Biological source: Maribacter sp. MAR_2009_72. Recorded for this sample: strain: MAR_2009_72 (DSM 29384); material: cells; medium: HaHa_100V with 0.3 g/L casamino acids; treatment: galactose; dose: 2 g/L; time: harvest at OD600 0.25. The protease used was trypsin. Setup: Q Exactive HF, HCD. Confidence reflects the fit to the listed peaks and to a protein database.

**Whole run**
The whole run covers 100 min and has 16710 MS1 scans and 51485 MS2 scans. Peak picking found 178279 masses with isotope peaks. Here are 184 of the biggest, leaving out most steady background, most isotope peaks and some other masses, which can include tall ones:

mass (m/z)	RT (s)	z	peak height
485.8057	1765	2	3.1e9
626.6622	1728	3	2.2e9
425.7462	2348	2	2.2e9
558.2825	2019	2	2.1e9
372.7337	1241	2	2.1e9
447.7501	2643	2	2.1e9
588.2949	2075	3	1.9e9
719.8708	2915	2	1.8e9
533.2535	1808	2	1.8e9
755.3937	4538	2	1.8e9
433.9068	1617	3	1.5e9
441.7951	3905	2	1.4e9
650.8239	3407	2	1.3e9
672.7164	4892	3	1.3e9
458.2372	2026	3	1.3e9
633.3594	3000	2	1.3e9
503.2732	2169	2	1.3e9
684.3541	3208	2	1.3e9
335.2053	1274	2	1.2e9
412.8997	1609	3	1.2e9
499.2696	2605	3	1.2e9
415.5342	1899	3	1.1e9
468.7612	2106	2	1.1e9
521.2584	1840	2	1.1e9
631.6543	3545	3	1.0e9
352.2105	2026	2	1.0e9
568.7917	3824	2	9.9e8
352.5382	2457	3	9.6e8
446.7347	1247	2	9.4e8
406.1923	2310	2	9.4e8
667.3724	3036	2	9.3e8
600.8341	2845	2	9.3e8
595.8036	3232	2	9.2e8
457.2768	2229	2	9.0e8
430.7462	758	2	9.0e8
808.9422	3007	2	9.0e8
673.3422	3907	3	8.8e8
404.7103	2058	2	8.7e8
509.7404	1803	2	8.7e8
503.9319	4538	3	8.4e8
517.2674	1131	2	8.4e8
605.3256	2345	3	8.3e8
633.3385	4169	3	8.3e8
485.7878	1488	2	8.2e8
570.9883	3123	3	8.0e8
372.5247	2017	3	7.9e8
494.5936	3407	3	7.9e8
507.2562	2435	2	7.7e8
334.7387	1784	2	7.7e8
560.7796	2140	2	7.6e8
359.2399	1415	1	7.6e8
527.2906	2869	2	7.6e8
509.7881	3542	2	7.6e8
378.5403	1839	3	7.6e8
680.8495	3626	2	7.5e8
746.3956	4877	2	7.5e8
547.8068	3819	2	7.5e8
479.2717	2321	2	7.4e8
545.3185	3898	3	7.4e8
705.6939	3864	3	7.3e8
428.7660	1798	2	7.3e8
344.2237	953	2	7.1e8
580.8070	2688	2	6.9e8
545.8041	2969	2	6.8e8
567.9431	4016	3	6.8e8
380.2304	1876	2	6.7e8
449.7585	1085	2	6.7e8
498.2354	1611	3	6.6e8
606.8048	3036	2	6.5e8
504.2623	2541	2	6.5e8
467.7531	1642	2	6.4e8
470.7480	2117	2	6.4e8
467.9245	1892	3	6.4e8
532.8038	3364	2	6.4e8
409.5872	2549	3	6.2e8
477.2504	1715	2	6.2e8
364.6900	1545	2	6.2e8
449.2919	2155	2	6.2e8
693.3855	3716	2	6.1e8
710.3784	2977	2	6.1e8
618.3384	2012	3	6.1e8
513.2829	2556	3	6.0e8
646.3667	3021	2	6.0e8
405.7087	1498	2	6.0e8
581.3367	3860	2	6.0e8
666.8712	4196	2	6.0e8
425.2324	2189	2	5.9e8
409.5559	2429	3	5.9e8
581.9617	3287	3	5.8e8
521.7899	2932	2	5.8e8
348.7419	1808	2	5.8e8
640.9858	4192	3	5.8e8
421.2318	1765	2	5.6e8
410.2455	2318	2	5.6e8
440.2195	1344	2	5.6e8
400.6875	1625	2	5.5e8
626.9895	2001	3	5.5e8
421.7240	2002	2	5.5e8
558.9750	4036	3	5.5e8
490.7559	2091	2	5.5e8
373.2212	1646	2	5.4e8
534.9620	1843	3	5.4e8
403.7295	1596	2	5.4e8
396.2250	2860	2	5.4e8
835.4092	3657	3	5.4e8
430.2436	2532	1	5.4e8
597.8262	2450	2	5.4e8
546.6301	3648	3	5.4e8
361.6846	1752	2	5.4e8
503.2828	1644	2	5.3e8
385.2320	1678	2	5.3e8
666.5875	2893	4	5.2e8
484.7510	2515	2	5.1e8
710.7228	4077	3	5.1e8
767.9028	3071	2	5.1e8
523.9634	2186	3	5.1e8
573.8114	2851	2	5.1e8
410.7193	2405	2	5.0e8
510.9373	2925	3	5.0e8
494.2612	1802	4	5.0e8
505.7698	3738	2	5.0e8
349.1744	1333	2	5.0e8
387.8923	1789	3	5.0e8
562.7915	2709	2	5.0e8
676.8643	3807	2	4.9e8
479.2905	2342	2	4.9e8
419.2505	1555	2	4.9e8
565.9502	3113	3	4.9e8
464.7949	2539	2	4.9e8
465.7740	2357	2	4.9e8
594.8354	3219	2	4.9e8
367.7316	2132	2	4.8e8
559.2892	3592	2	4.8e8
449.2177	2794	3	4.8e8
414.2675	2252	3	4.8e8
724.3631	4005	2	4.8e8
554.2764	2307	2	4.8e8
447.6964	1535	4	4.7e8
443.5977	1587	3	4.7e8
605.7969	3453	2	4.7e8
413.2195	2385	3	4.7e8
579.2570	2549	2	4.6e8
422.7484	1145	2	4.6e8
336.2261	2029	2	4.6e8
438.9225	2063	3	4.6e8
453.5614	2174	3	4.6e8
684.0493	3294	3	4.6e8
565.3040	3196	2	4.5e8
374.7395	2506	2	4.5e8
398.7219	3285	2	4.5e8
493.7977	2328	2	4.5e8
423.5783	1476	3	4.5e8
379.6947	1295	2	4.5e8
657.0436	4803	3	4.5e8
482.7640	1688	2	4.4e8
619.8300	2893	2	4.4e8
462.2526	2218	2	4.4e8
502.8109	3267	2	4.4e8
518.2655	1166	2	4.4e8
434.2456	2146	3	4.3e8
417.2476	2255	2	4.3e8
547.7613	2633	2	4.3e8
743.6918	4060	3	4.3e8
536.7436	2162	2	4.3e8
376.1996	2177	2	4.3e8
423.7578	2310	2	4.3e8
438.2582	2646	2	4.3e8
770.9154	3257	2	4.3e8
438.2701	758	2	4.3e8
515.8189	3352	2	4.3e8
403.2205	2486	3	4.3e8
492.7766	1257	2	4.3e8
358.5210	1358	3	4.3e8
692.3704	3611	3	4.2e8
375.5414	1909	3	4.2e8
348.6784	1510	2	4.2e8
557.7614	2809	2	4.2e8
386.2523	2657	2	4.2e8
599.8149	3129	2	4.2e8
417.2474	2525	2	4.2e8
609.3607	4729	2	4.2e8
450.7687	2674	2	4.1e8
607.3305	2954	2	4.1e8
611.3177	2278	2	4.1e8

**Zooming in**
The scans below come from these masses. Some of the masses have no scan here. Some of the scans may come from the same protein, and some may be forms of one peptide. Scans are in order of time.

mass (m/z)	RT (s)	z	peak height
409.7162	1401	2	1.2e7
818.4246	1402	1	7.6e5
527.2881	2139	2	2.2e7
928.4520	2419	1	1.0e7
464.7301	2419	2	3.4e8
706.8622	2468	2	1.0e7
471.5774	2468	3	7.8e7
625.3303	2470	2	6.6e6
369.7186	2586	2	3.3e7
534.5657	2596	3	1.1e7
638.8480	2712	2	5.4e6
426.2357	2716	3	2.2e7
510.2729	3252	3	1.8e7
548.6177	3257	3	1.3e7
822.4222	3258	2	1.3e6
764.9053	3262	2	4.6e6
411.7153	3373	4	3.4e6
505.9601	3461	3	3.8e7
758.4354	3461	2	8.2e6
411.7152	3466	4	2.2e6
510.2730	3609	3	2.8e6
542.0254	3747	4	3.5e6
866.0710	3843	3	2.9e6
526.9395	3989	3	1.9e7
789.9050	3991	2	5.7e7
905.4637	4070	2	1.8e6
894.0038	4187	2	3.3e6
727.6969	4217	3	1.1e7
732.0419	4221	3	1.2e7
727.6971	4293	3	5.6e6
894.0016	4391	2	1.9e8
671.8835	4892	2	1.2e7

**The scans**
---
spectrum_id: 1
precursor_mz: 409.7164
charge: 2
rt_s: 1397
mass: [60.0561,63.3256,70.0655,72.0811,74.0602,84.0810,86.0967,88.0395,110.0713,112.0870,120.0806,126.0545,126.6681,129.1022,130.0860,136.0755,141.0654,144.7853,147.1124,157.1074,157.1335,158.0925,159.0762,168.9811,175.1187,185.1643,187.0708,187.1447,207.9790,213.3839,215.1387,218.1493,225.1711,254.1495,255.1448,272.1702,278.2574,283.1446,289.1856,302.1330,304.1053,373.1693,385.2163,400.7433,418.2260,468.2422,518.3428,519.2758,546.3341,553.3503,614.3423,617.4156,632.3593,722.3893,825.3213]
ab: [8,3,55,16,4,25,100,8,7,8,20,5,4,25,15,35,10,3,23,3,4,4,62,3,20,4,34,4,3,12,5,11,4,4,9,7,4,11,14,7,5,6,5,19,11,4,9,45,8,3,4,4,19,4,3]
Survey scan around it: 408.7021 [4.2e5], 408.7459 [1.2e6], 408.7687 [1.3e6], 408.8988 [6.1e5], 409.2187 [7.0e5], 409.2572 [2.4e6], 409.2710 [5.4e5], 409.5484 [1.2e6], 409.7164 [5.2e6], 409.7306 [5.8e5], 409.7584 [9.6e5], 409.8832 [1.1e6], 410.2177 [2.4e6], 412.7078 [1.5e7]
Annotated peaks:
74.0602	imm. T
84.0810	imm. K-NH3
86.0967	imm. L/I
88.0395	a1
129.1022	y1-H2O
130.0860	y1-NH3
147.1124	y1
159.0762	a2
187.0708	b2
187.1447	internal LT-CO
215.1387	internal LT
218.1493	y2
289.1856	y3
302.1330	internal TEA
373.1693	internal TEAA
418.2260	y4
519.2758	y5
632.3593	y6
Rank 1: DALTEAAK (prob. 0.99)
Source protein: DNA-directed RNA polymerase subunit alpha (rpoA, A0A1H4NC79, Maribacter dokdonensis)

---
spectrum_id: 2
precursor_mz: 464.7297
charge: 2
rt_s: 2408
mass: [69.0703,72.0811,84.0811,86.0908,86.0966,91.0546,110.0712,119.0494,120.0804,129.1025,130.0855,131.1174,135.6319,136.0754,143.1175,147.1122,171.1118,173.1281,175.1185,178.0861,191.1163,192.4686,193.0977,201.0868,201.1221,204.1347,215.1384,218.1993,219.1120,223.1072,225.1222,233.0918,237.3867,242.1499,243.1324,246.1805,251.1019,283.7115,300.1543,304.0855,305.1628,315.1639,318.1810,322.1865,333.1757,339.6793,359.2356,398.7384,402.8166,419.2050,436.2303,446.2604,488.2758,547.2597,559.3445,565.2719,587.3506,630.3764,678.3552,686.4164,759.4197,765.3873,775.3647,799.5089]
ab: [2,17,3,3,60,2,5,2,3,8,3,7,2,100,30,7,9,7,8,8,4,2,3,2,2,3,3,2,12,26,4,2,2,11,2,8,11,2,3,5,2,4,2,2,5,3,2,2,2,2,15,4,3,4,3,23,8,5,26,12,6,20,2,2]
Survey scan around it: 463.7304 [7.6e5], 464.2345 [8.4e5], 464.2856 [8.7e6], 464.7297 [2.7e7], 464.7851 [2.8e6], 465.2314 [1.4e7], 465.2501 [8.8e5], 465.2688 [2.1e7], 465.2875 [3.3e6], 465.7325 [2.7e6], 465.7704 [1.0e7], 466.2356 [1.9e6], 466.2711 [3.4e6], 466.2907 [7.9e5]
Annotated peaks:
86.0966	imm. L/I
120.0804	imm. F
136.0754	imm. Y
173.1281	internal SI-CO
175.1185	y1
201.1221	internal SI
215.1384	internal IE-CO
223.1072	a2
225.1222	internal IE-H2O
233.0918	b2-H2O
243.1324	internal IE
251.1019	b2
305.1628	y2-NH3
322.1865	y2
339.6793	y5(2+)
419.2050	y3-NH3
436.2303	y3
547.2597	y4-H2O
565.2719	y4
678.3552	y5
765.3873	y6
Rank 1: YSIENFR (prob. 0.99)
Source protein: DNA-directed RNA polymerase subunit alpha (rpoA, A0A1H4NC79, Maribacter dokdonensis)
Probable second peptide in the scan: AVEALLEGK (2+, m/z 465.27): y1 147.1122, b2 171.1118, y2 204.1347, b3 300.1543, y3 333.1757, y4 446.2604, y5 559.3445, y6 630.3764, y7 759.4197

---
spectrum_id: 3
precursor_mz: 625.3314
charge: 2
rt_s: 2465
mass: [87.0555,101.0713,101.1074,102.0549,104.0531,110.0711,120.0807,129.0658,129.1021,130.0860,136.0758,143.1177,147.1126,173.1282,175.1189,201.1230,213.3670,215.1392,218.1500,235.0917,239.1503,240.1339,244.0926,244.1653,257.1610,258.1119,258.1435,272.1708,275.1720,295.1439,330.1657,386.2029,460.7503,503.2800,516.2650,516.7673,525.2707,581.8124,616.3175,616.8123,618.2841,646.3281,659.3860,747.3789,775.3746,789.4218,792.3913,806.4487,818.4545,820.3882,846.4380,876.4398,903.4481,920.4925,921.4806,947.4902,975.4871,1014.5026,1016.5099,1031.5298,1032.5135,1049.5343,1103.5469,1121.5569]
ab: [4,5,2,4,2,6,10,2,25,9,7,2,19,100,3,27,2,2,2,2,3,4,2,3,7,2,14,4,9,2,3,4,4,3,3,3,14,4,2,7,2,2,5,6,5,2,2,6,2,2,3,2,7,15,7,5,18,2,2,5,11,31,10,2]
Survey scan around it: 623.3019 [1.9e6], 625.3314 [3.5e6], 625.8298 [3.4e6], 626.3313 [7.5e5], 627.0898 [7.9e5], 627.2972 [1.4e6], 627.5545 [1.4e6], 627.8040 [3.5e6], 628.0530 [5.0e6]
Annotated peaks:
87.0555	imm. N
101.0713	imm. Q
101.1074	imm. K
102.0549	imm. E
120.0807	imm. F
129.1021	y1-H2O
130.0860	y1-NH3
147.1126	y1
173.1282	a2
201.1230	b2
244.0926	internal EN
257.1610	y2-H2O
258.1435	y2-NH3
275.1720	y2
330.1657	b3
386.2029	y3-H2O
460.7503	y7(2+)
503.2800	y4
516.2650	y8-H2O(2+)
516.7673	y8-H2O(2+) M+1
525.2707	y8(2+)
581.8124	y9(2+)
616.3175	precursor-H2O(2+)
616.8123	precursor-NH3(2+)
659.3860	y5
747.3789	b6
789.4218	y6-NH3
806.4487	y6
818.4545	a7
846.4380	b7
920.4925	y7
947.4902	a8
975.4871	b8
1031.5298	y8-H2O
1032.5135	y8-NH3
1049.5343	y8
1103.5469	b9
Rank 1: SIENFRVEQK (prob. 0.99)
Source protein: DNA-directed RNA polymerase subunit alpha (rpoA, A0A1H4NC79, Maribacter dokdonensis)

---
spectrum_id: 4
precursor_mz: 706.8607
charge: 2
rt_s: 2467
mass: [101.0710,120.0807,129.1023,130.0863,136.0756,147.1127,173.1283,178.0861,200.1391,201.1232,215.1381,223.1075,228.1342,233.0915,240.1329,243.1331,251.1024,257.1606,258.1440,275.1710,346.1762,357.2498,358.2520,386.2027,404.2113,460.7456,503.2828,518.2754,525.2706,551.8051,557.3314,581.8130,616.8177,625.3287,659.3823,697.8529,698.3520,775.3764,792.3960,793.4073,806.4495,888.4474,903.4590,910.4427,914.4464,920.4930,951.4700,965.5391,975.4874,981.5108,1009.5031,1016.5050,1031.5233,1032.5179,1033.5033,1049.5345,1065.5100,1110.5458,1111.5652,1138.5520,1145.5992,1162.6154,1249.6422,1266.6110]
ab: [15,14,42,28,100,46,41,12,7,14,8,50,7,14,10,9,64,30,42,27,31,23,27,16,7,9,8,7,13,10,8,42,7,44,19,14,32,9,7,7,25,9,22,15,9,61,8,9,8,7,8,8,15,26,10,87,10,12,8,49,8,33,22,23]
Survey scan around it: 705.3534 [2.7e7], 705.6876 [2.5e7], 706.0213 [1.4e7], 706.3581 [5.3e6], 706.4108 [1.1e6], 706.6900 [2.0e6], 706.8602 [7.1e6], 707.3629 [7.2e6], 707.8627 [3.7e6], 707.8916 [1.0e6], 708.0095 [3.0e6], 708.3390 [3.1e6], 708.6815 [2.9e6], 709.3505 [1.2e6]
Against scan 3, this peptide measures about 163.06 Da heavier. Shared peaks include scan 3's y4, y5, y6, y7, y7(2+), y8, y8(2+) and y9(2+). Moved by the same mass: scan 3's b6 to 910.4427 (b7 here), b7 to 1009.5031 (b8 here), b8 to 1138.5520 (b9 here), b9 to 1266.6110 (b10 here).
Annotated peaks:
101.0710	imm. Q
120.0807	imm. F
129.1023	y1-H2O
130.0863	y1-NH3
136.0756	imm. Y
147.1127	y1
173.1283	internal SI-CO
201.1232	internal SI
215.1381	internal IE-CO
223.1075	a2
233.0915	b2-H2O
243.1331	internal IE
251.1024	b2
257.1606	y2-H2O
258.1440	y2-NH3
275.1710	y2
346.1762	b3-H2O
386.2027	y3-H2O
404.2113	y3
460.7456	y7(2+)
503.2828	y4
525.2706	y8(2+)
581.8130	y9(2+)
616.8177	y10-NH3(2+)
625.3287	y10(2+)
659.3823	y5
697.8529	precursor-H2O(2+)
698.3520	precursor-NH3(2+)
806.4495	y6
903.4590	y7-NH3
910.4427	b7
920.4930	y7
981.5108	a8
1009.5031	b8
1031.5233	y8-H2O
1032.5179	y8-NH3
1049.5345	y8
1138.5520	b9
1145.5992	y9-NH3
1162.6154	y9
1249.6422	y10
1266.6110	b10
Rank 1: YSIENFRVEQK (prob. 0.99)
Source protein: DNA-directed RNA polymerase subunit alpha (rpoA, A0A1H4NC79, Maribacter dokdonensis)

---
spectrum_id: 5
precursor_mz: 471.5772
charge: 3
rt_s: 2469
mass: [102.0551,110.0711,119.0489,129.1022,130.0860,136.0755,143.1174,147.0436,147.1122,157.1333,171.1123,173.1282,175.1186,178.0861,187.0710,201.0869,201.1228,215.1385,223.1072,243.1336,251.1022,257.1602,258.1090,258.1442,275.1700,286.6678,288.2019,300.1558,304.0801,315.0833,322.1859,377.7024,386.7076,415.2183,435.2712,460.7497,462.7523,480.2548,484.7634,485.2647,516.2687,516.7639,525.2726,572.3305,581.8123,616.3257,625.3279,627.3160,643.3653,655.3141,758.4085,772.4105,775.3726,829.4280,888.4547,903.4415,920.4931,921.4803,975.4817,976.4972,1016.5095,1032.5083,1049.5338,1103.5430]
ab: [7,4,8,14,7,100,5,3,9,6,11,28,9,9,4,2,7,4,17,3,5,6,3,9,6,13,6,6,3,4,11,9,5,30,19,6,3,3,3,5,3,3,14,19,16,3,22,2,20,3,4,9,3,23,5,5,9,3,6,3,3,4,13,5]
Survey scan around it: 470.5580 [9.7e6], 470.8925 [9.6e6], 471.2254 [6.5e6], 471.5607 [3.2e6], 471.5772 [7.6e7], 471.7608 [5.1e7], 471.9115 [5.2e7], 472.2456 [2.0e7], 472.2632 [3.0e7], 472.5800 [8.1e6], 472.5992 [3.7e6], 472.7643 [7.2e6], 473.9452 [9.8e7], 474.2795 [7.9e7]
Same neutral mass as scan 4, at another charge and at about the same time. Shared peaks include scan 4's y1, y2, y7, y7(2+), y8, y8(2+), y9(2+) and y10(2+).
Annotated peaks:
102.0551	imm. E
129.1022	y1-H2O
130.0860	y1-NH3
136.0755	imm. Y
147.1122	y1
173.1282	internal SI-CO
201.1228	internal SI
215.1385	internal IE-CO
223.1072	a2
243.1336	internal IE
251.1022	b2
257.1602	y2-H2O
258.1090	internal EQ
258.1442	y2-NH3
275.1700	y2
460.7497	y7(2+)
516.2687	y8-H2O(2+)
525.2726	y8(2+)
581.8123	y9(2+)
616.3257	y10-H2O(2+)
625.3279	y10(2+)
920.4931	y7
1032.5083	y8-NH3
1049.5338	y8
Rank 1: YSIENFRVEQK (prob. 0.99)
Source protein: DNA-directed RNA polymerase subunit alpha (rpoA, A0A1H4NC79, Maribacter dokdonensis)

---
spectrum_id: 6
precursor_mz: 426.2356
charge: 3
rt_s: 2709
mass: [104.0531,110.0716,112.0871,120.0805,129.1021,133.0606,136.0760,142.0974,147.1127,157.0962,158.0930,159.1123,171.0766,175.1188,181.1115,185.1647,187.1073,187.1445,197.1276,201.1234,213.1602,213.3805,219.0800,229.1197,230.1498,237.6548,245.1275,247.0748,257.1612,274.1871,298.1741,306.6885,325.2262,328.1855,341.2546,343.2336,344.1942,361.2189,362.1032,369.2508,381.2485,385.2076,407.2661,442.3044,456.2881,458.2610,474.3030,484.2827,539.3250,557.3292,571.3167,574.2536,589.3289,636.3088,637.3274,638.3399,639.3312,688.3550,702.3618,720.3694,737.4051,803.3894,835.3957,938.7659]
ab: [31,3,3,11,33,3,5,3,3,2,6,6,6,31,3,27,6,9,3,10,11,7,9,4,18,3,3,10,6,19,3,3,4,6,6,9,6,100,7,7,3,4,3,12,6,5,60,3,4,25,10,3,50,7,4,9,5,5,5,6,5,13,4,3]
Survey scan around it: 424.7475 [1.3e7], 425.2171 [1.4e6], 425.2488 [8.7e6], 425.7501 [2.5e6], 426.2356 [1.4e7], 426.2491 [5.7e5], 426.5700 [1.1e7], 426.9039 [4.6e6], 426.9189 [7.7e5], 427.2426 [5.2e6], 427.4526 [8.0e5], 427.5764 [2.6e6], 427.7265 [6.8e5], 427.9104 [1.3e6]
Annotated peaks:
104.0531	imm. M
112.0871	imm. R-NH3
158.0930	y1-NH3
159.1123	internal SV-CO
175.1188	y1
181.1115	y3(2+)
185.1647	internal LV-CO
187.1073	internal SV
201.1234	internal LS
213.1602	internal LV
219.0800	internal DM-CO
229.1197	internal DL
230.1498	b2
237.6548	y4(2+)
247.0748	internal DM
257.1612	y2-NH3
274.1871	y2
325.2262	b3-H2O
328.1855	internal LVD
341.2546	internal KLV
343.2336	b3
344.1942	y3-NH3
361.2189	y3
362.1032	internal DMD
442.3044	b4
456.2881	y4-H2O
474.3030	y4
557.3292	b5
571.3167	y5-H2O
589.3289	y5
702.3618	y6-H2O
720.3694	y6
803.3894	b7
835.3957	y7
Rank 1: TKLVDMDLSVR (prob. 0.98)
Source protein: DNA-directed RNA polymerase subunit alpha (rpoA, A0A1H4NC79, Maribacter dokdonensis)

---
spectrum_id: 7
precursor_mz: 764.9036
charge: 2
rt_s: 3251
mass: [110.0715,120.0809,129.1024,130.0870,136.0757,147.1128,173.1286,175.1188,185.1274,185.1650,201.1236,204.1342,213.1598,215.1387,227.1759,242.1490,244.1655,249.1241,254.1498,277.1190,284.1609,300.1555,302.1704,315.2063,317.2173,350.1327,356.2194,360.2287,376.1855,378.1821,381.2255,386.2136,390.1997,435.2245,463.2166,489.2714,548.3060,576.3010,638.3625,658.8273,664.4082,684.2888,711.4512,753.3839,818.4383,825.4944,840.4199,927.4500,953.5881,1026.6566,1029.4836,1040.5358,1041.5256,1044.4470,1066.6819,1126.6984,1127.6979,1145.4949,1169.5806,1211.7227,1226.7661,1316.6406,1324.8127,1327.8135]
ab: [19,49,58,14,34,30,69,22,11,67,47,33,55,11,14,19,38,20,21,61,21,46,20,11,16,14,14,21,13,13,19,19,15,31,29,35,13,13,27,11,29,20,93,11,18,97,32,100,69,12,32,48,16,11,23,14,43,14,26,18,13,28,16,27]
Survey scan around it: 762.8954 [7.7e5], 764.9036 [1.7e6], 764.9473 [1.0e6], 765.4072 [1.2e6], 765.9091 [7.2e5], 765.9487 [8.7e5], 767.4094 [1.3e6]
Annotated peaks:
110.0715	imm. H
120.0809	imm. F
129.1024	y1-H2O
130.0870	y1-NH3
147.1128	y1
185.1650	a2
213.1598	b2
244.1655	y2
360.2287	b3
376.1855	internal VFE
381.2255	y3
390.1997	internal FEI
489.2714	b4
638.3625	y6
658.8273	y12(2+)
753.3839	y7
840.4199	y8
927.4500	y9
1040.5358	y10
1169.5806	y11
1316.6406	y12
Rank 1: LVFEISSDGSIHPK (prob. 0.99)
Source protein: DNA-directed RNA polymerase subunit alpha (rpoA, A0A1H4NC79, Maribacter dokdonensis)

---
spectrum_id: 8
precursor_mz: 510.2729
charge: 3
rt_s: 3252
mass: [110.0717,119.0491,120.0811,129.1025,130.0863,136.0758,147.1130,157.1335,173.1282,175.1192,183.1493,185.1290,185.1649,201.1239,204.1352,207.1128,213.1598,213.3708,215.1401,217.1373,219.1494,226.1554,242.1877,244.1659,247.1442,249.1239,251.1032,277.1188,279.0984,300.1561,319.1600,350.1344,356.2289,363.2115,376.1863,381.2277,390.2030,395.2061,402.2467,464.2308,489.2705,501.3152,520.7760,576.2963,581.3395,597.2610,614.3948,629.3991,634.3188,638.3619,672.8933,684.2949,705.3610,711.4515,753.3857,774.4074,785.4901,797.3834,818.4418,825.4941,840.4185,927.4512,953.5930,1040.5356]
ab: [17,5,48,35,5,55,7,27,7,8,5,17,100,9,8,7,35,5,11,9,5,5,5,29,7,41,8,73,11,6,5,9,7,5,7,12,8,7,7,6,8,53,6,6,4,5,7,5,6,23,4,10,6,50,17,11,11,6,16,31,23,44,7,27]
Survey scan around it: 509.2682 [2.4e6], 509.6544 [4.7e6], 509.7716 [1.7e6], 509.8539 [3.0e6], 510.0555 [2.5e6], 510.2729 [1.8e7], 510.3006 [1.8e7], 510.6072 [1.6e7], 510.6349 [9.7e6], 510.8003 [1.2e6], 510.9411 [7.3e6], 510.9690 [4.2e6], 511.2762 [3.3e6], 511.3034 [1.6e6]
Same neutral mass as scan 7, at another charge and at about the same time. Shared peaks include scan 7's y1, y2, y3, y6, y7, y8, y9 and y10.
Annotated peaks:
110.0717	imm. H
120.0811	imm. F
129.1025	y1-H2O
130.0863	y1-NH3
147.1130	y1
185.1649	a2
213.1598	b2
226.1554	y2-H2O
244.1659	y2
363.2115	y3-H2O
376.1863	internal VFE
381.2277	y3
390.2030	internal FEI
395.2061	internal GSIH
464.2308	y9(2+)
489.2705	b4
520.7760	y10(2+)
581.3395	y5
634.3188	b12-H2O(2+)
638.3619	y6
753.3857	y7
840.4185	y8
927.4512	y9
1040.5356	y10
Rank 1: LVFEISSDGSIHPK (prob. 0.99)
Source protein: DNA-directed RNA polymerase subunit alpha (rpoA, A0A1H4NC79, Maribacter dokdonensis)

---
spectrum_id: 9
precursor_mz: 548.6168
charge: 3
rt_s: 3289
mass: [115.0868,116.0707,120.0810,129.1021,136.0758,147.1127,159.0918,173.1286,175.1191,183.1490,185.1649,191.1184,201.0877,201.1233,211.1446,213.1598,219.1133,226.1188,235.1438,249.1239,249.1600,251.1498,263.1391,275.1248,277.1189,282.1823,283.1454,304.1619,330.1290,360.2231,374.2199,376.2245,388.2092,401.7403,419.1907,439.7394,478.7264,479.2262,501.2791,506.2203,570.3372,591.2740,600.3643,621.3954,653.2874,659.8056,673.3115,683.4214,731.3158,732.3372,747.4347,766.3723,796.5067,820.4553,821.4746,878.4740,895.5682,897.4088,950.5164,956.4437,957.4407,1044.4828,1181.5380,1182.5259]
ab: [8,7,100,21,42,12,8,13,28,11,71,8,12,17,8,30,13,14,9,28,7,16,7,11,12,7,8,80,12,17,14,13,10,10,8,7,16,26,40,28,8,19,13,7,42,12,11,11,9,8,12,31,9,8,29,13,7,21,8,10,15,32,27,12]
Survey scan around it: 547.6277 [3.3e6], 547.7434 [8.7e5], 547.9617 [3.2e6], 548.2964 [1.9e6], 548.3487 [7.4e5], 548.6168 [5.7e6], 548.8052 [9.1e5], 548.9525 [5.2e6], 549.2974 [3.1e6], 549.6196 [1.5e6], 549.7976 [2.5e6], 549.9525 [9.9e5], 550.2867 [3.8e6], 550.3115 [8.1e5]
Annotated peaks:
120.0810	imm. F
175.1191	y1
185.1649	a2
213.1598	b2
251.1498	internal IH
275.1248	internal HH
304.1619	y2
374.2199	b6(2+)
388.2092	internal IHH
419.1907	y3
439.7394	b7(2+)
506.2203	y4
591.2740	y9(2+)
600.3643	b5
653.2874	y5
659.8056	y10(2+)
747.4347	b6
766.3723	y6
878.4740	b7
897.4088	y7
1044.4828	y8
1181.5380	y9
Rank 1: VLIHHFMLFSDER (prob. 0.99)
Source protein: DNA-directed RNA polymerase subunit alpha (rpoA, A0A1H4NC79, Maribacter dokdonensis)

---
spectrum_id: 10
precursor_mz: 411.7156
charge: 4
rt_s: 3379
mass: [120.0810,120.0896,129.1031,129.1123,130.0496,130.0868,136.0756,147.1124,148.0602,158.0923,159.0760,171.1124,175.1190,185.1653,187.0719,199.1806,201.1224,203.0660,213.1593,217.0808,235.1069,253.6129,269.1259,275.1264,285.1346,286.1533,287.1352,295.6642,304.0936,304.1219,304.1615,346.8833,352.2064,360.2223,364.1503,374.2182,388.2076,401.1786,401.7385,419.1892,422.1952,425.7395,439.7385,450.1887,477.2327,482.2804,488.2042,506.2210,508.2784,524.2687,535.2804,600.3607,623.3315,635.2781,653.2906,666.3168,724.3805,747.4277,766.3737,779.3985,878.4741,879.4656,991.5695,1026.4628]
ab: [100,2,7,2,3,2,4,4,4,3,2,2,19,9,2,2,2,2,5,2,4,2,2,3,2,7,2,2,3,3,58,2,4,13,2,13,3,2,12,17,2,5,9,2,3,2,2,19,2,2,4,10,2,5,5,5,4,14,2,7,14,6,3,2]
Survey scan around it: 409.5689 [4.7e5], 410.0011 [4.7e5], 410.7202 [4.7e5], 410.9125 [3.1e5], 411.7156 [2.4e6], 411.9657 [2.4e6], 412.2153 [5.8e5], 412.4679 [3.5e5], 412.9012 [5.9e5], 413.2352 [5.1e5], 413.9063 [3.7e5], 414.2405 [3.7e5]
The same neutral mass as scan 9, in a different charge state, but 2 min later. Recurring here: that scan's b7, b7(2+), y1, y2, y3, y4, y5 and y6.
Annotated peaks:
120.0810	imm. F
129.1123	imm. R
158.0923	y1-NH3
175.1190	y1
185.1653	a2
203.0660	internal SD
213.1593	b2
235.1069	internal FS
253.6129	y4(2+)
275.1264	internal HH
285.1346	internal HF
286.1533	y2-H2O
287.1352	y2-NH3
304.1615	y2
374.2182	b6(2+)
388.2076	internal IHH
401.1786	y3-H2O
419.1892	y3
422.1952	internal HHF
439.7385	b7(2+)
488.2042	y4-H2O
506.2210	y4
535.2804	internal IHHF
600.3607	b5
635.2781	y5-H2O
653.2906	y5
747.4277	b6
766.3737	y6
878.4741	b7
1026.4628	y8-H2O
Rank 1: VLIHHFMLFSDER (prob. 0.99)
Source protein: DNA-directed RNA polymerase subunit alpha (rpoA, A0A1H4NC79, Maribacter dokdonensis)

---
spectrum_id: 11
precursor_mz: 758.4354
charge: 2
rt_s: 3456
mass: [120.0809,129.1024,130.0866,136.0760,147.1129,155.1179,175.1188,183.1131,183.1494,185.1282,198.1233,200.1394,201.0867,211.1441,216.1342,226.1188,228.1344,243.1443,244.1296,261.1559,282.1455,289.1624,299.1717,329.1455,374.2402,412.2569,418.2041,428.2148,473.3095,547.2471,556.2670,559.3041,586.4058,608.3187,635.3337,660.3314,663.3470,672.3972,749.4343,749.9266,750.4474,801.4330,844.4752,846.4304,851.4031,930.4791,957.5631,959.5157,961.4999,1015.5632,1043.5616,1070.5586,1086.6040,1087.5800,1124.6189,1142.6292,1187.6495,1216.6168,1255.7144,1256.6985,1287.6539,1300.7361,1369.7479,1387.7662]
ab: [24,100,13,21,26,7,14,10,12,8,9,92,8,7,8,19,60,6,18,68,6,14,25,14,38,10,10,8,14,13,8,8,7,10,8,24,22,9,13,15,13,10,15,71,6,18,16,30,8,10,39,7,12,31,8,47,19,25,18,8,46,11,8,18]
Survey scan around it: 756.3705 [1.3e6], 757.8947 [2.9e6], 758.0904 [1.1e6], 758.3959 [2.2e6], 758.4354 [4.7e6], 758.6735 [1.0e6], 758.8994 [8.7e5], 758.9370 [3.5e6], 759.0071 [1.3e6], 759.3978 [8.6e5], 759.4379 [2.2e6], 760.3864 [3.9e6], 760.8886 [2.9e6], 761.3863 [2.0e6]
Annotated peaks:
129.1024	y1-H2O
130.0866	y1-NH3
147.1129	y1
198.1233	b2-H2O
216.1342	b2
243.1443	y2-H2O
244.1296	y2-NH3
261.1559	y2
374.2402	y3
412.2569	b4-H2O
473.3095	y4
559.3041	b5
672.3972	b6
749.4343	precursor-H2O(2+)
749.9266	precursor-NH3(2+)
801.4330	b7
844.4752	y7
930.4791	b8
957.5631	y8
1015.5632	a9
1043.5616	b9
1086.6040	y9
1124.6189	b10-H2O
1142.6292	b10
1187.6495	y10
1255.7144	b11
1300.7361	y11
1369.7479	b12
1387.7662	y12
Rank 1: KSLTELEELVINK (prob. 0.99)
Source protein: DNA-directed RNA polymerase subunit alpha (rpoA, A0A1H4NC79, Maribacter dokdonensis)
Probable second peptide in the scan: NIAEQISVLEENR (2+, m/z 757.89): y1 175.1188, b2 228.1344, y2 289.1624, b3 299.1717, y3 418.2041, b4 428.2148, y4 547.2471, y5 660.3314, y7 846.4304, y8 959.5157, y9 1087.5800, y10 1216.6168, y11 1287.6539

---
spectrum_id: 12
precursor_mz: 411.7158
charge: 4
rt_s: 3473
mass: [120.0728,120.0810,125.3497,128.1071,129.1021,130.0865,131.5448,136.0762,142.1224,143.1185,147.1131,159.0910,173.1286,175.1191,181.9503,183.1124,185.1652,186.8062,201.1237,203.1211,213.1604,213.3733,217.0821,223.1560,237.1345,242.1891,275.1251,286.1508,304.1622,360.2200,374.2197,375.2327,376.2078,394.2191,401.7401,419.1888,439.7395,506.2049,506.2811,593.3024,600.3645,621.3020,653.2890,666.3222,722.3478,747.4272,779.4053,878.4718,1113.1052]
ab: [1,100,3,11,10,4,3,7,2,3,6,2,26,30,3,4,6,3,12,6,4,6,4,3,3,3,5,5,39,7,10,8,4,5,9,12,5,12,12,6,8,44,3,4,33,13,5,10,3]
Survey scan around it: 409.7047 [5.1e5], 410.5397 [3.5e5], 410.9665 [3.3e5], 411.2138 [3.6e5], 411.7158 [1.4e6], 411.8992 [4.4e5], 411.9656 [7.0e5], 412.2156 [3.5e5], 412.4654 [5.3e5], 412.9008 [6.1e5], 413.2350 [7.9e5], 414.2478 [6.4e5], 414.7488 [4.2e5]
The same precursor as scan 10, but 2 min later. Recurring here: that scan's b6, b6(2+), b7, b7(2+), y1, y2, y3 and y5.
Annotated peaks:
120.0810	imm. F
175.1191	y1
185.1652	a2
213.1604	b2
275.1251	internal HH
286.1508	y2-H2O
304.1622	y2
374.2197	b6(2+)
419.1888	y3
439.7395	b7(2+)
600.3645	b5
653.2890	y5
747.4272	b6
878.4718	b7
Rank 1: VLIHHFMLFSDER (prob. 0.99)
Source protein: DNA-directed RNA polymerase subunit alpha (rpoA, A0A1H4NC79, Maribacter dokdonensis)

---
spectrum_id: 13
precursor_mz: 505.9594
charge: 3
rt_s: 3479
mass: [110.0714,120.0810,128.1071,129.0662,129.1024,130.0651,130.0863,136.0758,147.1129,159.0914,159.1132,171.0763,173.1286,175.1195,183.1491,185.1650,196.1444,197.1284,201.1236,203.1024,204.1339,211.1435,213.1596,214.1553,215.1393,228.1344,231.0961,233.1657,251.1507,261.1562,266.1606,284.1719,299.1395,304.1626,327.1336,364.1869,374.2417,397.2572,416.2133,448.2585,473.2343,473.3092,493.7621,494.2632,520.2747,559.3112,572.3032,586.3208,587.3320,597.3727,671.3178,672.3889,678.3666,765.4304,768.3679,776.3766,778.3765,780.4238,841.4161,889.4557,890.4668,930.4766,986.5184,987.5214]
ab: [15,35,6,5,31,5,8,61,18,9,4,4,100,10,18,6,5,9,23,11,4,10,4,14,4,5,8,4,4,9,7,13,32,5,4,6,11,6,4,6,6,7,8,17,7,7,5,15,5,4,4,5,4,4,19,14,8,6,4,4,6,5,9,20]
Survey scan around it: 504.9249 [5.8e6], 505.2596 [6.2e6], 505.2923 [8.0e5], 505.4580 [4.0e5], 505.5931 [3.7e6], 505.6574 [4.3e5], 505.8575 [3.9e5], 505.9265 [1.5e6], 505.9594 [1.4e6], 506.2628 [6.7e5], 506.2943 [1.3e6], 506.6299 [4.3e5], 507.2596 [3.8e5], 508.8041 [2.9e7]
Same neutral mass as scan 11, at another charge and at about the same time. The peaks in common include that scan's b5, b6, b8, y1, y2, y3 and y4.
Annotated peaks:
129.1024	y1-H2O
130.0863	y1-NH3
147.1129	y1
261.1562	y2
374.2417	y3
473.3092	y4
559.3112	b5
672.3889	b6
930.4766	b8
Rank 1: KSLTELEELVINK (prob. 0.90)
Source protein: DNA-directed RNA polymerase subunit alpha (rpoA, A0A1H4NC79, Maribacter dokdonensis)

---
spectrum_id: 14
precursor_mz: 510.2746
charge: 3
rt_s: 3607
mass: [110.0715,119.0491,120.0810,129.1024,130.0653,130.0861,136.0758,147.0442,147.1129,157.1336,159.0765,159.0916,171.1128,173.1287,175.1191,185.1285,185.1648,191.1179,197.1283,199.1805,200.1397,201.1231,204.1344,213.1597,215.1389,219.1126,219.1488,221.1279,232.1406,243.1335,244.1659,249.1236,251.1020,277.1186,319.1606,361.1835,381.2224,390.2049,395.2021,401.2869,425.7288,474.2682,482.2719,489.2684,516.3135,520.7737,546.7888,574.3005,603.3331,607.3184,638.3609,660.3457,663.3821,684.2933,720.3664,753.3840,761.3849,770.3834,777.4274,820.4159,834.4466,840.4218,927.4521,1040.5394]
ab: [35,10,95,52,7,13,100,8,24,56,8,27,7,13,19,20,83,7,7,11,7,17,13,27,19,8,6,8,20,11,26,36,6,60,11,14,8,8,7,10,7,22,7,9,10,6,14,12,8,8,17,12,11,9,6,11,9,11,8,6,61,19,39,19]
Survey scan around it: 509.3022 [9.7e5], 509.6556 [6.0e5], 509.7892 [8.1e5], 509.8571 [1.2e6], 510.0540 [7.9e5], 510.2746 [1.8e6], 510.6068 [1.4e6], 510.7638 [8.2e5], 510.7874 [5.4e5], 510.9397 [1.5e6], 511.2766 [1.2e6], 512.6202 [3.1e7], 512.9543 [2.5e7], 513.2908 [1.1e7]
Same precursor as scan 8, but 6 min later. Recurring here: scan 8's y2, y3, y6, y7, y8, y9, y10 and y10(2+).
Annotated peaks:
110.0715	imm. H
120.0810	imm. F
129.1024	y1-H2O
130.0861	y1-NH3
147.1129	y1
185.1648	a2
191.1179	y3(2+)
213.1597	b2
244.1659	y2
381.2224	y3
390.2049	internal FEI
395.2021	internal GSIH
489.2684	b4
520.7737	y10(2+)
638.3609	y6
753.3840	y7
840.4218	y8
927.4521	y9
1040.5394	y10
Rank 1: LVFEISSDGSIHPK (prob. 0.90)
Source protein: DNA-directed RNA polymerase subunit alpha (rpoA, A0A1H4NC79, Maribacter dokdonensis)
Probable second peptide in the scan: ALGNFDLLR (2+, m/z 509.79): y1 175.1191, b2 185.1285, y3 401.2869, y4 516.3135, y5 663.3821, y6 777.4274, y7 834.4466

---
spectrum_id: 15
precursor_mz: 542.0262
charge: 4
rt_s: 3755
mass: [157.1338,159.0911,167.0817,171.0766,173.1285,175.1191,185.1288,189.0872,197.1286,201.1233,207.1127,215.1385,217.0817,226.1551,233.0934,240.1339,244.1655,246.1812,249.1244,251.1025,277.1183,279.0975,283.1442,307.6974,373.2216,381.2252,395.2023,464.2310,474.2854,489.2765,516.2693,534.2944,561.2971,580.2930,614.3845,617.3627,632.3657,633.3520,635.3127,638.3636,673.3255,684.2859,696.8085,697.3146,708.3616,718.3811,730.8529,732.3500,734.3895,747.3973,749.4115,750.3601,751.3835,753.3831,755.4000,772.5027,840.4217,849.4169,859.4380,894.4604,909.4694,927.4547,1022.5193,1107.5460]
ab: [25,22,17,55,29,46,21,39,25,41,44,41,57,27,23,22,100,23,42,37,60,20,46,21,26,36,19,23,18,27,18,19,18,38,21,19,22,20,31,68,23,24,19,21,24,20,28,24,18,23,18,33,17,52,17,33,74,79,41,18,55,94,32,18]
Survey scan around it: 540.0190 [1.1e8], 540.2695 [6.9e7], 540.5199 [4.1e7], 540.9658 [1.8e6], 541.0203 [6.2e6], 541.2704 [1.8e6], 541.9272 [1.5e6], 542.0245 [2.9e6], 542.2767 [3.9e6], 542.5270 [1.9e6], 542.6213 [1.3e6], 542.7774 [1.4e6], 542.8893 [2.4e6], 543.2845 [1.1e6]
Relative to scan 14, the neutral mass is about 636.27 Da heavier. Recurring here: scan 14's y2, y3, y6, y7, y8 and y9.
Annotated peaks:
189.0872	a2
217.0817	b2
226.1551	y2-H2O
244.1655	y2
381.2252	y3
395.2023	internal GSIH
464.2310	y9(2+)
534.2944	internal YEKL
638.3636	y6
708.3616	y13(2+)
732.3500	b6-H2O
750.3601	b6
753.3831	y7
840.4217	y8
927.4547	y9
1022.5193	y10-H2O
1107.5460	b9-H2O
Rank 1: TDYEKLVFEISSDGSIHPK (prob. 0.90)
Source protein: DNA-directed RNA polymerase subunit alpha (rpoA, A0A1H4NC79, Maribacter dokdonensis)

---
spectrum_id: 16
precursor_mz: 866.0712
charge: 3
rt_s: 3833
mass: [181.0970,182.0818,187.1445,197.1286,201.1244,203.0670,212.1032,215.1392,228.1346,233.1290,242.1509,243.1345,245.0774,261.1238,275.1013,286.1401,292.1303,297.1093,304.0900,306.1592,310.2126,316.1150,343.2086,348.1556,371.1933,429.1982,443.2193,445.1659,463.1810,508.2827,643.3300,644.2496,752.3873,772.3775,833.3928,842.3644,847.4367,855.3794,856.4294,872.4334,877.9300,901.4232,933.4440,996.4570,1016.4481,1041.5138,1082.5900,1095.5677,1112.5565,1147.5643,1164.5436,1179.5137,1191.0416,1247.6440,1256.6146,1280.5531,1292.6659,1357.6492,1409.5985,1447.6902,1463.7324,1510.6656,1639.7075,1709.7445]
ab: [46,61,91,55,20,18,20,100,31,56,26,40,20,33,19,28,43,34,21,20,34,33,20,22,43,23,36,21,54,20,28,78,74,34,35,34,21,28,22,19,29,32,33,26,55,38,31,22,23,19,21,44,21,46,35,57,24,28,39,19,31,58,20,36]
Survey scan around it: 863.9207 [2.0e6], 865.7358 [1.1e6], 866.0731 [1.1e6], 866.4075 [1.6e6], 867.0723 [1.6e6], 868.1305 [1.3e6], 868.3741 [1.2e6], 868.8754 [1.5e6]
Annotated peaks:
187.1445	a2
197.1286	b2-H2O
215.1392	b2
306.1592	y2
310.2126	b3-H2O
316.1150	internal EAD
429.1982	internal LEAD
443.2193	y3
643.3300	b6
772.3775	b7
855.3794	y14(2+)
901.4232	y7
1016.4481	y8
1179.5137	y9
1280.5531	y10
1409.5985	y11
1510.6656	y12
1709.7445	y14
Rank 1: ITLEADEIAQTETYDEESLHMR via the M+2 peak (prob. 0.99)
Source protein: DNA-directed RNA polymerase subunit alpha (rpoA, A0A1H4NC79, Maribacter dokdonensis)

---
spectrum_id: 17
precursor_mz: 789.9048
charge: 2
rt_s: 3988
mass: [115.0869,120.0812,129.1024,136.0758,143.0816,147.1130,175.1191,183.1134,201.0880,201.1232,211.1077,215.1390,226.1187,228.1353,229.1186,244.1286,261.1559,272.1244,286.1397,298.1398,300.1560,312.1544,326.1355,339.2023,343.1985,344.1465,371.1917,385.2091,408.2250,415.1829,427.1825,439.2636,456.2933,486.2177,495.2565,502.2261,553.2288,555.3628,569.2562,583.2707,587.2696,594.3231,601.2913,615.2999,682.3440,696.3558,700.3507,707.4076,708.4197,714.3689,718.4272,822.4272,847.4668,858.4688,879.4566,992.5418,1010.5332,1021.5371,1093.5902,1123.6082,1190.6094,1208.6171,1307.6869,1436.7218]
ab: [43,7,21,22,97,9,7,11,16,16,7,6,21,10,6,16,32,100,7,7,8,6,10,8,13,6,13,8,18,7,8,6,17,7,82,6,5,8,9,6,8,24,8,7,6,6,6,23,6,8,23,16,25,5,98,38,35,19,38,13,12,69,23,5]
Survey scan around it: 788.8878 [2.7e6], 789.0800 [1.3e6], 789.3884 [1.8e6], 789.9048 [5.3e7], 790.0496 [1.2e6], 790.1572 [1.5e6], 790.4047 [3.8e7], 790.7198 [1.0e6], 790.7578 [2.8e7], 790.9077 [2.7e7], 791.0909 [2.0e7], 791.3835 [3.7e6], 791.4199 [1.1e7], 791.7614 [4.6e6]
Annotated peaks:
115.0869	a2
120.0812	imm. F
129.1024	y1-H2O
143.0816	b2
147.1130	y1
201.0880	internal AE
201.1232	internal EV-CO
211.1077	internal EV-H2O
215.1390	internal TL
229.1186	internal EV
244.1286	a3
261.1559	y2
272.1244	b3
286.1397	internal LGD
300.1560	internal AEV
326.1355	internal EVD-H2O
343.1985	a4
344.1465	internal EVD
371.1917	b4
385.2091	internal GDLV
408.2250	y3
415.1829	internal AEVD
486.2177	b5
495.2565	y4
569.2562	b6-H2O
587.2696	b6
594.3231	y5
682.3440	b7-H2O
700.3507	b7
707.4076	y6
879.4566	y8
992.5418	y9
1093.5902	y10
1190.6094	y11-H2O
1208.6171	y11
1307.6869	y12
1436.7218	y13
Rank 1: AAEVDTLGDLVSFNK (prob. 0.99)
Source protein: DNA-directed RNA polymerase subunit alpha (rpoA, A0A1H4NC79, Maribacter dokdonensis)

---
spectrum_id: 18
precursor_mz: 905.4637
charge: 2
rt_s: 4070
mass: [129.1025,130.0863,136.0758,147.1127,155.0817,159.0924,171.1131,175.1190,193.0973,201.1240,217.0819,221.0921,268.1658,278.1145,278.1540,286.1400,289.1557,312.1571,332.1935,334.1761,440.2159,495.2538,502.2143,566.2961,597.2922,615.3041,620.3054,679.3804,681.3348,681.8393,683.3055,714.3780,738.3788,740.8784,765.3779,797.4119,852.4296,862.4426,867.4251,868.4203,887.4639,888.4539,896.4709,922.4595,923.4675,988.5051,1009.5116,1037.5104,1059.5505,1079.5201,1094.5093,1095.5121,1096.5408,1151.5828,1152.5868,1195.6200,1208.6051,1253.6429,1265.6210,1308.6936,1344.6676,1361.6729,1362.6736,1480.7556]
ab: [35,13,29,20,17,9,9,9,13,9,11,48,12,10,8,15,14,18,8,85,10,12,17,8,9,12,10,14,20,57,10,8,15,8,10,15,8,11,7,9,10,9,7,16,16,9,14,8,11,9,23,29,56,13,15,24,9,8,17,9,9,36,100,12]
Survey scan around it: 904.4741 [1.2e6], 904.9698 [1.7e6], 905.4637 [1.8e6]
Annotated peaks:
129.1025	y1-H2O
130.0863	y1-NH3
147.1127	y1
217.0819	b2
278.1540	y2
286.1400	internal LGD
312.1571	b3-H2O
334.1761	internal VSF
502.2143	b5
597.2922	b6-H2O
615.3041	b6
620.3054	y5
714.3780	b7
740.8784	y13(2+)
797.4119	y14(2+)
862.4426	y7
1009.5116	y8
1079.5201	y9-NH3
1096.5408	y9
1195.6200	y10
1308.6936	y11
1480.7556	y13
Rank 1: DTLGDLVSFNKNDLMK (prob. 0.90)
Source protein: DNA-directed RNA polymerase subunit alpha (rpoA, A0A1H4NC79, Maribacter dokdonensis)

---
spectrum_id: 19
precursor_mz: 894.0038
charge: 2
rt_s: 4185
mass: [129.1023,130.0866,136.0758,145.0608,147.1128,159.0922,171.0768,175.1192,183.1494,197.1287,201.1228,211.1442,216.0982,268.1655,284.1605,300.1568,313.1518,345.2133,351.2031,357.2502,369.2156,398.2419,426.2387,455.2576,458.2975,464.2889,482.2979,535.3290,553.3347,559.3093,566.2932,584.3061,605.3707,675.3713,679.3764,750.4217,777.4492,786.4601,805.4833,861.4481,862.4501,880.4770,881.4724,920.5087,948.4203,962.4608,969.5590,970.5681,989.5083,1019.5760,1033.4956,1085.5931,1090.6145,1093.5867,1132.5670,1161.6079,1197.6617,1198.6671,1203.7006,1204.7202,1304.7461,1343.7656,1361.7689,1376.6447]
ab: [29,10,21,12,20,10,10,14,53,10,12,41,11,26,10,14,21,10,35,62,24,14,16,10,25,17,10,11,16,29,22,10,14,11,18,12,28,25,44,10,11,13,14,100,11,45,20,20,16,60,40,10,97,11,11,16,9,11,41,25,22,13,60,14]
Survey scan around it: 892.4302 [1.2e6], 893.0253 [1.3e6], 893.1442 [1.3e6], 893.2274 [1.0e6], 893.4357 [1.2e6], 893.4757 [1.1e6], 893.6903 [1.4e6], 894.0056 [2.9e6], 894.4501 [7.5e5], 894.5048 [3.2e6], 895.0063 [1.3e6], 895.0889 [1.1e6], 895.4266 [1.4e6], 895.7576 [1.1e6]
Annotated peaks:
129.1023	y1-H2O
130.0866	y1-NH3
145.0608	b2
147.1128	y1
183.1494	internal PL-CO
201.1228	internal SI
211.1442	internal PL
216.0982	b3
268.1655	internal PLG
313.1518	b4
357.2502	y3
369.2156	internal PLGT
398.2419	a5
426.2387	b5
458.2975	y4
482.2979	internal PLGTI
553.3347	internal PLGTIA
566.2932	b7-H2O
584.3061	b7
605.3707	y5
679.3764	b8-H2O
750.4217	b9-H2O
777.4492	y15-H2O(2+)
786.4601	y15(2+)
805.4833	y7
920.5087	y8
1019.5760	y9
1090.6145	y10
1203.7006	y11
1304.7461	y12
1343.7656	y13-H2O
1361.7689	y13
Rank 1: SGAPLGTIAVDSIFTPIK (prob. 0.50); alternatively SGAPIGTIAVDSIFTPIK (prob. 0.50)
These differ only by I and L, which have the same mass.
Source protein: DNA-directed RNA polymerase subunit alpha (rpoA, A0A1H4NC79, Maribacter dokdonensis)
Probable second peptide in the scan: ALDIDEVAPEEGLFDR (2+, m/z 894.94): y1 175.1192, b3 300.1568, y8 962.4608, y9 1033.4956, y10 1132.5670

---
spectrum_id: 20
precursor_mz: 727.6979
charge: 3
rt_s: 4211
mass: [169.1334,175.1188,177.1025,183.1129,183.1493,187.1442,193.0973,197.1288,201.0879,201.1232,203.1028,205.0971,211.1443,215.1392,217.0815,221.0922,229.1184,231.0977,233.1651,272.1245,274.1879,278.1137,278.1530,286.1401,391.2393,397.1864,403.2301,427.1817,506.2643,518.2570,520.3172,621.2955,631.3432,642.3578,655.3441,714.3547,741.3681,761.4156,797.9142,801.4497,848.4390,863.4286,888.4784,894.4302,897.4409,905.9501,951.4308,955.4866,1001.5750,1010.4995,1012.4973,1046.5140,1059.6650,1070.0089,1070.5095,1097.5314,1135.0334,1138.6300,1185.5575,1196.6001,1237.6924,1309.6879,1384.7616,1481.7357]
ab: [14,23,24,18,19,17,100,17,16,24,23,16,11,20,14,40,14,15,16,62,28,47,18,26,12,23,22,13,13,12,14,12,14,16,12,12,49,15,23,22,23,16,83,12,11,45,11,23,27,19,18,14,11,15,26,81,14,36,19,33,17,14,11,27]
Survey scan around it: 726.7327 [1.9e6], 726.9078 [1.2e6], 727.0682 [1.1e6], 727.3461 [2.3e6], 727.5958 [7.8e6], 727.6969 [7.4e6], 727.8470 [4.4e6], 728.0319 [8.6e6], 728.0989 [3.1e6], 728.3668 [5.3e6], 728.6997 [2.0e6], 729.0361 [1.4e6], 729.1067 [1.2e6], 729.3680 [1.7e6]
Compared with scan 17, this peptide measures about 602.28 Da heavier. Shared peaks include that scan's b3. Moved by the same mass: scan 17's y2 to 863.4286 (y7 here), y3 to 1010.4995 (y8 here), y4 to 1097.5314 (y9 here), y5 to 1196.6001 (y10 here), y6 to 1309.6879 (y11 here).
Annotated peaks:
272.1245	b3
278.1530	y2
286.1401	internal LGD
391.2393	y3
506.2643	y4
621.2955	y5
655.3441	y11(2+)
741.3681	y13(2+)
797.9142	y14(2+)
848.4390	y15(2+)
863.4286	y7
897.4409	y16-NH3(2+)
905.9501	y16(2+)
955.4866	y17(2+)
1010.4995	y8
1046.5140	y19-H2O(2+)
1097.5314	y9
1196.6001	y10
1309.6879	y11
1481.7357	y13
Rank 1: AAEVDTLGDLVSFNKN[Deamidated]DLMK (prob. 0.95)
Source protein: DNA-directed RNA polymerase subunit alpha (rpoA, A0A1H4NC79, Maribacter dokdonensis)

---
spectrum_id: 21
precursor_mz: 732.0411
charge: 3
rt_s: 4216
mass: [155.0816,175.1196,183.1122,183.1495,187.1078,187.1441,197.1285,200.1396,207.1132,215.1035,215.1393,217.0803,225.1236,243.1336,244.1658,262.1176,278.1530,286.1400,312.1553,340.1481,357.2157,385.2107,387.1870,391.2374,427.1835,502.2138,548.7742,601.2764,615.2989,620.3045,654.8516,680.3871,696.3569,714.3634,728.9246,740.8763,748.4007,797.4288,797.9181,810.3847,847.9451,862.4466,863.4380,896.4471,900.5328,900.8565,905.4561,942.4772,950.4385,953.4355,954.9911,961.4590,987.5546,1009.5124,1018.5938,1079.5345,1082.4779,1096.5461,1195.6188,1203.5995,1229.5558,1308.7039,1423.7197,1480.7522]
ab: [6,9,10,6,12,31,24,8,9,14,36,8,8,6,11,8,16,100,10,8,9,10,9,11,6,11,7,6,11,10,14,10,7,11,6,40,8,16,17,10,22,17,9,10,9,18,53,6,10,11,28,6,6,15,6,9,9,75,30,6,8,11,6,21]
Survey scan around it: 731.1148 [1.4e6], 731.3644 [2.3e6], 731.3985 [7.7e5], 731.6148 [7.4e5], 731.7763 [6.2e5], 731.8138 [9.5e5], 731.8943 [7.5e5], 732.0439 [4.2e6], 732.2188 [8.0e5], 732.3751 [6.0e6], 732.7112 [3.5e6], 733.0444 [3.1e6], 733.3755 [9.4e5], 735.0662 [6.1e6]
Against scan 18, the neutral mass is about 384.19 Da heavier. Shared peaks include that scan's y7, y8, y9, y10, y11, y13, y13(2+) and y14(2+). Shifted by that mass: scan 18's b2 to 601.2764 (b6 here).
Annotated peaks:
187.1078	internal VS
187.1441	internal TL-CO
197.1285	internal TL-H2O
215.1035	internal AE[Methyl]
215.1393	internal TL
217.0803	internal DT
225.1236	internal E[Methyl]V-H2O
243.1336	internal E[Methyl]V
262.1176	internal FN
278.1530	y2
286.1400	b3
357.2157	a4
385.2107	b4
387.1870	internal DTLG
391.2374	y3
548.7742	y9(2+)
601.2764	b6
620.3045	y5
654.8516	y11(2+)
696.3569	b7-H2O
714.3634	b7
740.8763	y13(2+)
748.4007	y6
797.4288	y14(2+)
847.9451	y15(2+)
862.4466	y7
896.4471	y16-H2O(2+)
905.4561	y16(2+)
954.9911	y17(2+)
1009.5124	y8
1079.5345	y9-NH3
1096.5461	y9
1195.6188	y10
1308.7039	y11
1423.7197	y12
1480.7522	y13
Rank 1: AAE[Methyl]VDTLGDLVSFNKNDLMK (prob. 0.85)
Source protein: DNA-directed RNA polymerase subunit alpha (rpoA, A0A1H4NC79, Maribacter dokdonensis)

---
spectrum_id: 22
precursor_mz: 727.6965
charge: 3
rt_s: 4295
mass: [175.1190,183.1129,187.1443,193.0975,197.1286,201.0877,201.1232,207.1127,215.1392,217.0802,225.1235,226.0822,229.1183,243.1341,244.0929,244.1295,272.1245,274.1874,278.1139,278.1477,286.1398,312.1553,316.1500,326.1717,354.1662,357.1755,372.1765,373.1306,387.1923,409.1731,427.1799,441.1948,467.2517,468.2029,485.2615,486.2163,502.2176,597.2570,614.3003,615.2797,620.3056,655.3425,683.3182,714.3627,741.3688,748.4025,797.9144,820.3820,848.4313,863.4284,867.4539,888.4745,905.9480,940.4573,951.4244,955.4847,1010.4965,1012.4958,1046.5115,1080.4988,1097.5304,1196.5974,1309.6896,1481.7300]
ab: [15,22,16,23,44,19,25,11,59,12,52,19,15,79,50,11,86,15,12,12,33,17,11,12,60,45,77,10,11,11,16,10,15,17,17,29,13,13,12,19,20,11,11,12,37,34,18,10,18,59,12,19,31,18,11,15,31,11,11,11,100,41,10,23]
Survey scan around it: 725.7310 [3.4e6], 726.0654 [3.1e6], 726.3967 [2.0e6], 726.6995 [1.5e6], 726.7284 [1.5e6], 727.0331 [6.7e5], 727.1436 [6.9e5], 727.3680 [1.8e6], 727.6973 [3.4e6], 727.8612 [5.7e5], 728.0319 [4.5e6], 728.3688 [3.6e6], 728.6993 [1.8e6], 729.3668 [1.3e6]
Same precursor as scan 20. A modification may sit on another residue here, which would move the fragments between the two sites. Shared peaks include scan 20's y11, y11(2+), y13, y13(2+), y14(2+), y15(2+), y16(2+) and y17(2+).
Annotated peaks:
244.1295	a3
272.1245	b3
286.1398	internal LGD
316.1500	internal VDT
468.2029	b5-H2O
486.2163	b5
620.3056	y5
655.3425	y11(2+)
741.3688	y13(2+)
748.4025	y6
797.9144	y14(2+)
848.4313	y15(2+)
863.4284	y7
905.9480	y16(2+)
955.4847	y17(2+)
1010.4965	y8
1046.5115	y19-H2O(2+)
1080.4988	y9-NH3
1097.5304	y9
1196.5974	y10
1309.6896	y11
1481.7300	y13
Rank 1: AAEVDTLGDLVSFN[Deamidated]KNDLMK (prob. 0.98)
Source protein: DNA-directed RNA polymerase subunit alpha (rpoA, A0A1H4NC79, Maribacter dokdonensis)

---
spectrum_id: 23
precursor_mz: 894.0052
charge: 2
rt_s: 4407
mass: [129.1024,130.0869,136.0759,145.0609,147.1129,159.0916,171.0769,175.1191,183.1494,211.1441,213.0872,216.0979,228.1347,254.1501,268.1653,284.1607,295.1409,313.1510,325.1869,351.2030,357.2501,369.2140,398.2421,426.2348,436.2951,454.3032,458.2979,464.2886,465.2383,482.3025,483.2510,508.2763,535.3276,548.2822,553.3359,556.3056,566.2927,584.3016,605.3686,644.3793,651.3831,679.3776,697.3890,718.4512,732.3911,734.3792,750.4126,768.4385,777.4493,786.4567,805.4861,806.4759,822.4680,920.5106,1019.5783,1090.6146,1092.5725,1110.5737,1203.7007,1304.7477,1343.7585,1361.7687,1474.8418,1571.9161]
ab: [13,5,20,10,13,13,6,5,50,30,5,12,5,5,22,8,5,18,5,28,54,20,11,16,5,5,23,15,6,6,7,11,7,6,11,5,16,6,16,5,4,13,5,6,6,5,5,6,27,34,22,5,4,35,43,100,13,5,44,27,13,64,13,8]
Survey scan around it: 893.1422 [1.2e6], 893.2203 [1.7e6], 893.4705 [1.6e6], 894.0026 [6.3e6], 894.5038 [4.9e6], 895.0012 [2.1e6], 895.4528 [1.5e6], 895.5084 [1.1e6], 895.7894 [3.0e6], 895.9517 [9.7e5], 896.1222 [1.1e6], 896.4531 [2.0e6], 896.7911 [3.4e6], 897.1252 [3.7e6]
Annotated peaks:
129.1024	y1-H2O
130.0869	y1-NH3
145.0609	b2
147.1129	y1
183.1494	internal PL-CO
211.1441	internal PL
216.0979	b3
268.1653	internal PLG
295.1409	b4-H2O
313.1510	b4
357.2501	y3
369.2140	internal PLGT
398.2421	a5
426.2348	b5
458.2979	y4
553.3359	internal PLGTIA
556.3056	a7
566.2927	b7-H2O
584.3016	b7
605.3686	y5
679.3776	b8-H2O
697.3890	b8
718.4512	y6
750.4126	b9-H2O
777.4493	y15-H2O(2+)
786.4567	y15(2+)
805.4861	y7
920.5106	y8
1019.5783	y9
1090.6146	y10
1203.7007	y11
1304.7477	y12
1343.7585	y13-H2O
1361.7687	y13
1474.8418	y14
1571.9161	y15
Rank 1: SGAPLGTIAVDSIFTPIK (prob. 0.50); alternatively SGAPIGTIAVDSIFTPIK (prob. 0.50)
These differ only by I and L, which have the same mass.
Source protein: DNA-directed RNA polymerase subunit alpha (rpoA, A0A1H4NC79, Maribacter dokdonensis)

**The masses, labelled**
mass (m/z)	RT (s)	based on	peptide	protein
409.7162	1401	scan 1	DALTEAAK	rpoA
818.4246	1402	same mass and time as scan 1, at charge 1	DALTEAAK	rpoA
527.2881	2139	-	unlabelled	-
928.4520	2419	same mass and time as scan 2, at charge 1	YSIENFR	rpoA
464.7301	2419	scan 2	YSIENFR	rpoA
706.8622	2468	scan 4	YSIENFRVEQK	rpoA
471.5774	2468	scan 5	YSIENFRVEQK	rpoA
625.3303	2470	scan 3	SIENFRVEQK	rpoA
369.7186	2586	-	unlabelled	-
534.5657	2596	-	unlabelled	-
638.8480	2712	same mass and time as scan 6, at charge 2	TKLVDMDLSVR	rpoA
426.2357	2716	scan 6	TKLVDMDLSVR	rpoA
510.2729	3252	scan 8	LVFEISSDGSIHPK	rpoA
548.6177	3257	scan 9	VLIHHFMLFSDER	rpoA
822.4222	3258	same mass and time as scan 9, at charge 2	VLIHHFMLFSDER	rpoA
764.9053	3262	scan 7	LVFEISSDGSIHPK	rpoA
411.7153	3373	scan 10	VLIHHFMLFSDER	rpoA
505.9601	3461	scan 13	KSLTELEELVINK	rpoA
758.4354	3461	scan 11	KSLTELEELVINK	rpoA
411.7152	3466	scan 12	VLIHHFMLFSDER	rpoA
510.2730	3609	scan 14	LVFEISSDGSIHPK	rpoA
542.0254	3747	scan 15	TDYEKLVFEISSDGSIHPK	rpoA
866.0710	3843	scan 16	ITLEADEIAQTETYDEESLHMR via the M+2 peak	rpoA
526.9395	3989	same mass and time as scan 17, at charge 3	AAEVDTLGDLVSFNK	rpoA
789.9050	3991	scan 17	AAEVDTLGDLVSFNK	rpoA
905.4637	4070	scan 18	DTLGDLVSFNKNDLMK	rpoA
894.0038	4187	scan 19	SGAPLGTIAVDSIFTPIK (I or L uncertain)	rpoA
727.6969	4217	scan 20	AAEVDTLGDLVSFNKN[Deamidated]DLMK	rpoA
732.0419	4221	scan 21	AAE[Methyl]VDTLGDLVSFNKNDLMK	rpoA
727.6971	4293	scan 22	AAEVDTLGDLVSFN[Deamidated]KNDLMK	rpoA
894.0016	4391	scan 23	SGAPLGTIAVDSIFTPIK (I or L uncertain)	rpoA
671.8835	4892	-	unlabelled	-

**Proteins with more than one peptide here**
- Scans 1, 2, 3, 4, 5, 6, 7, 8, 9, 10, 11, 12, 13, 14, 15, 16, 17, 18, 19, 20, 21, 22 and 23: 14 peptides of DNA-directed RNA polymerase subunit alpha (rpoA, A0A1H4NC79, Maribacter dokdonensis). These scans cover residues 161-178, 182-254, 259-269, 276-295 and 302-314 of its 330 residues.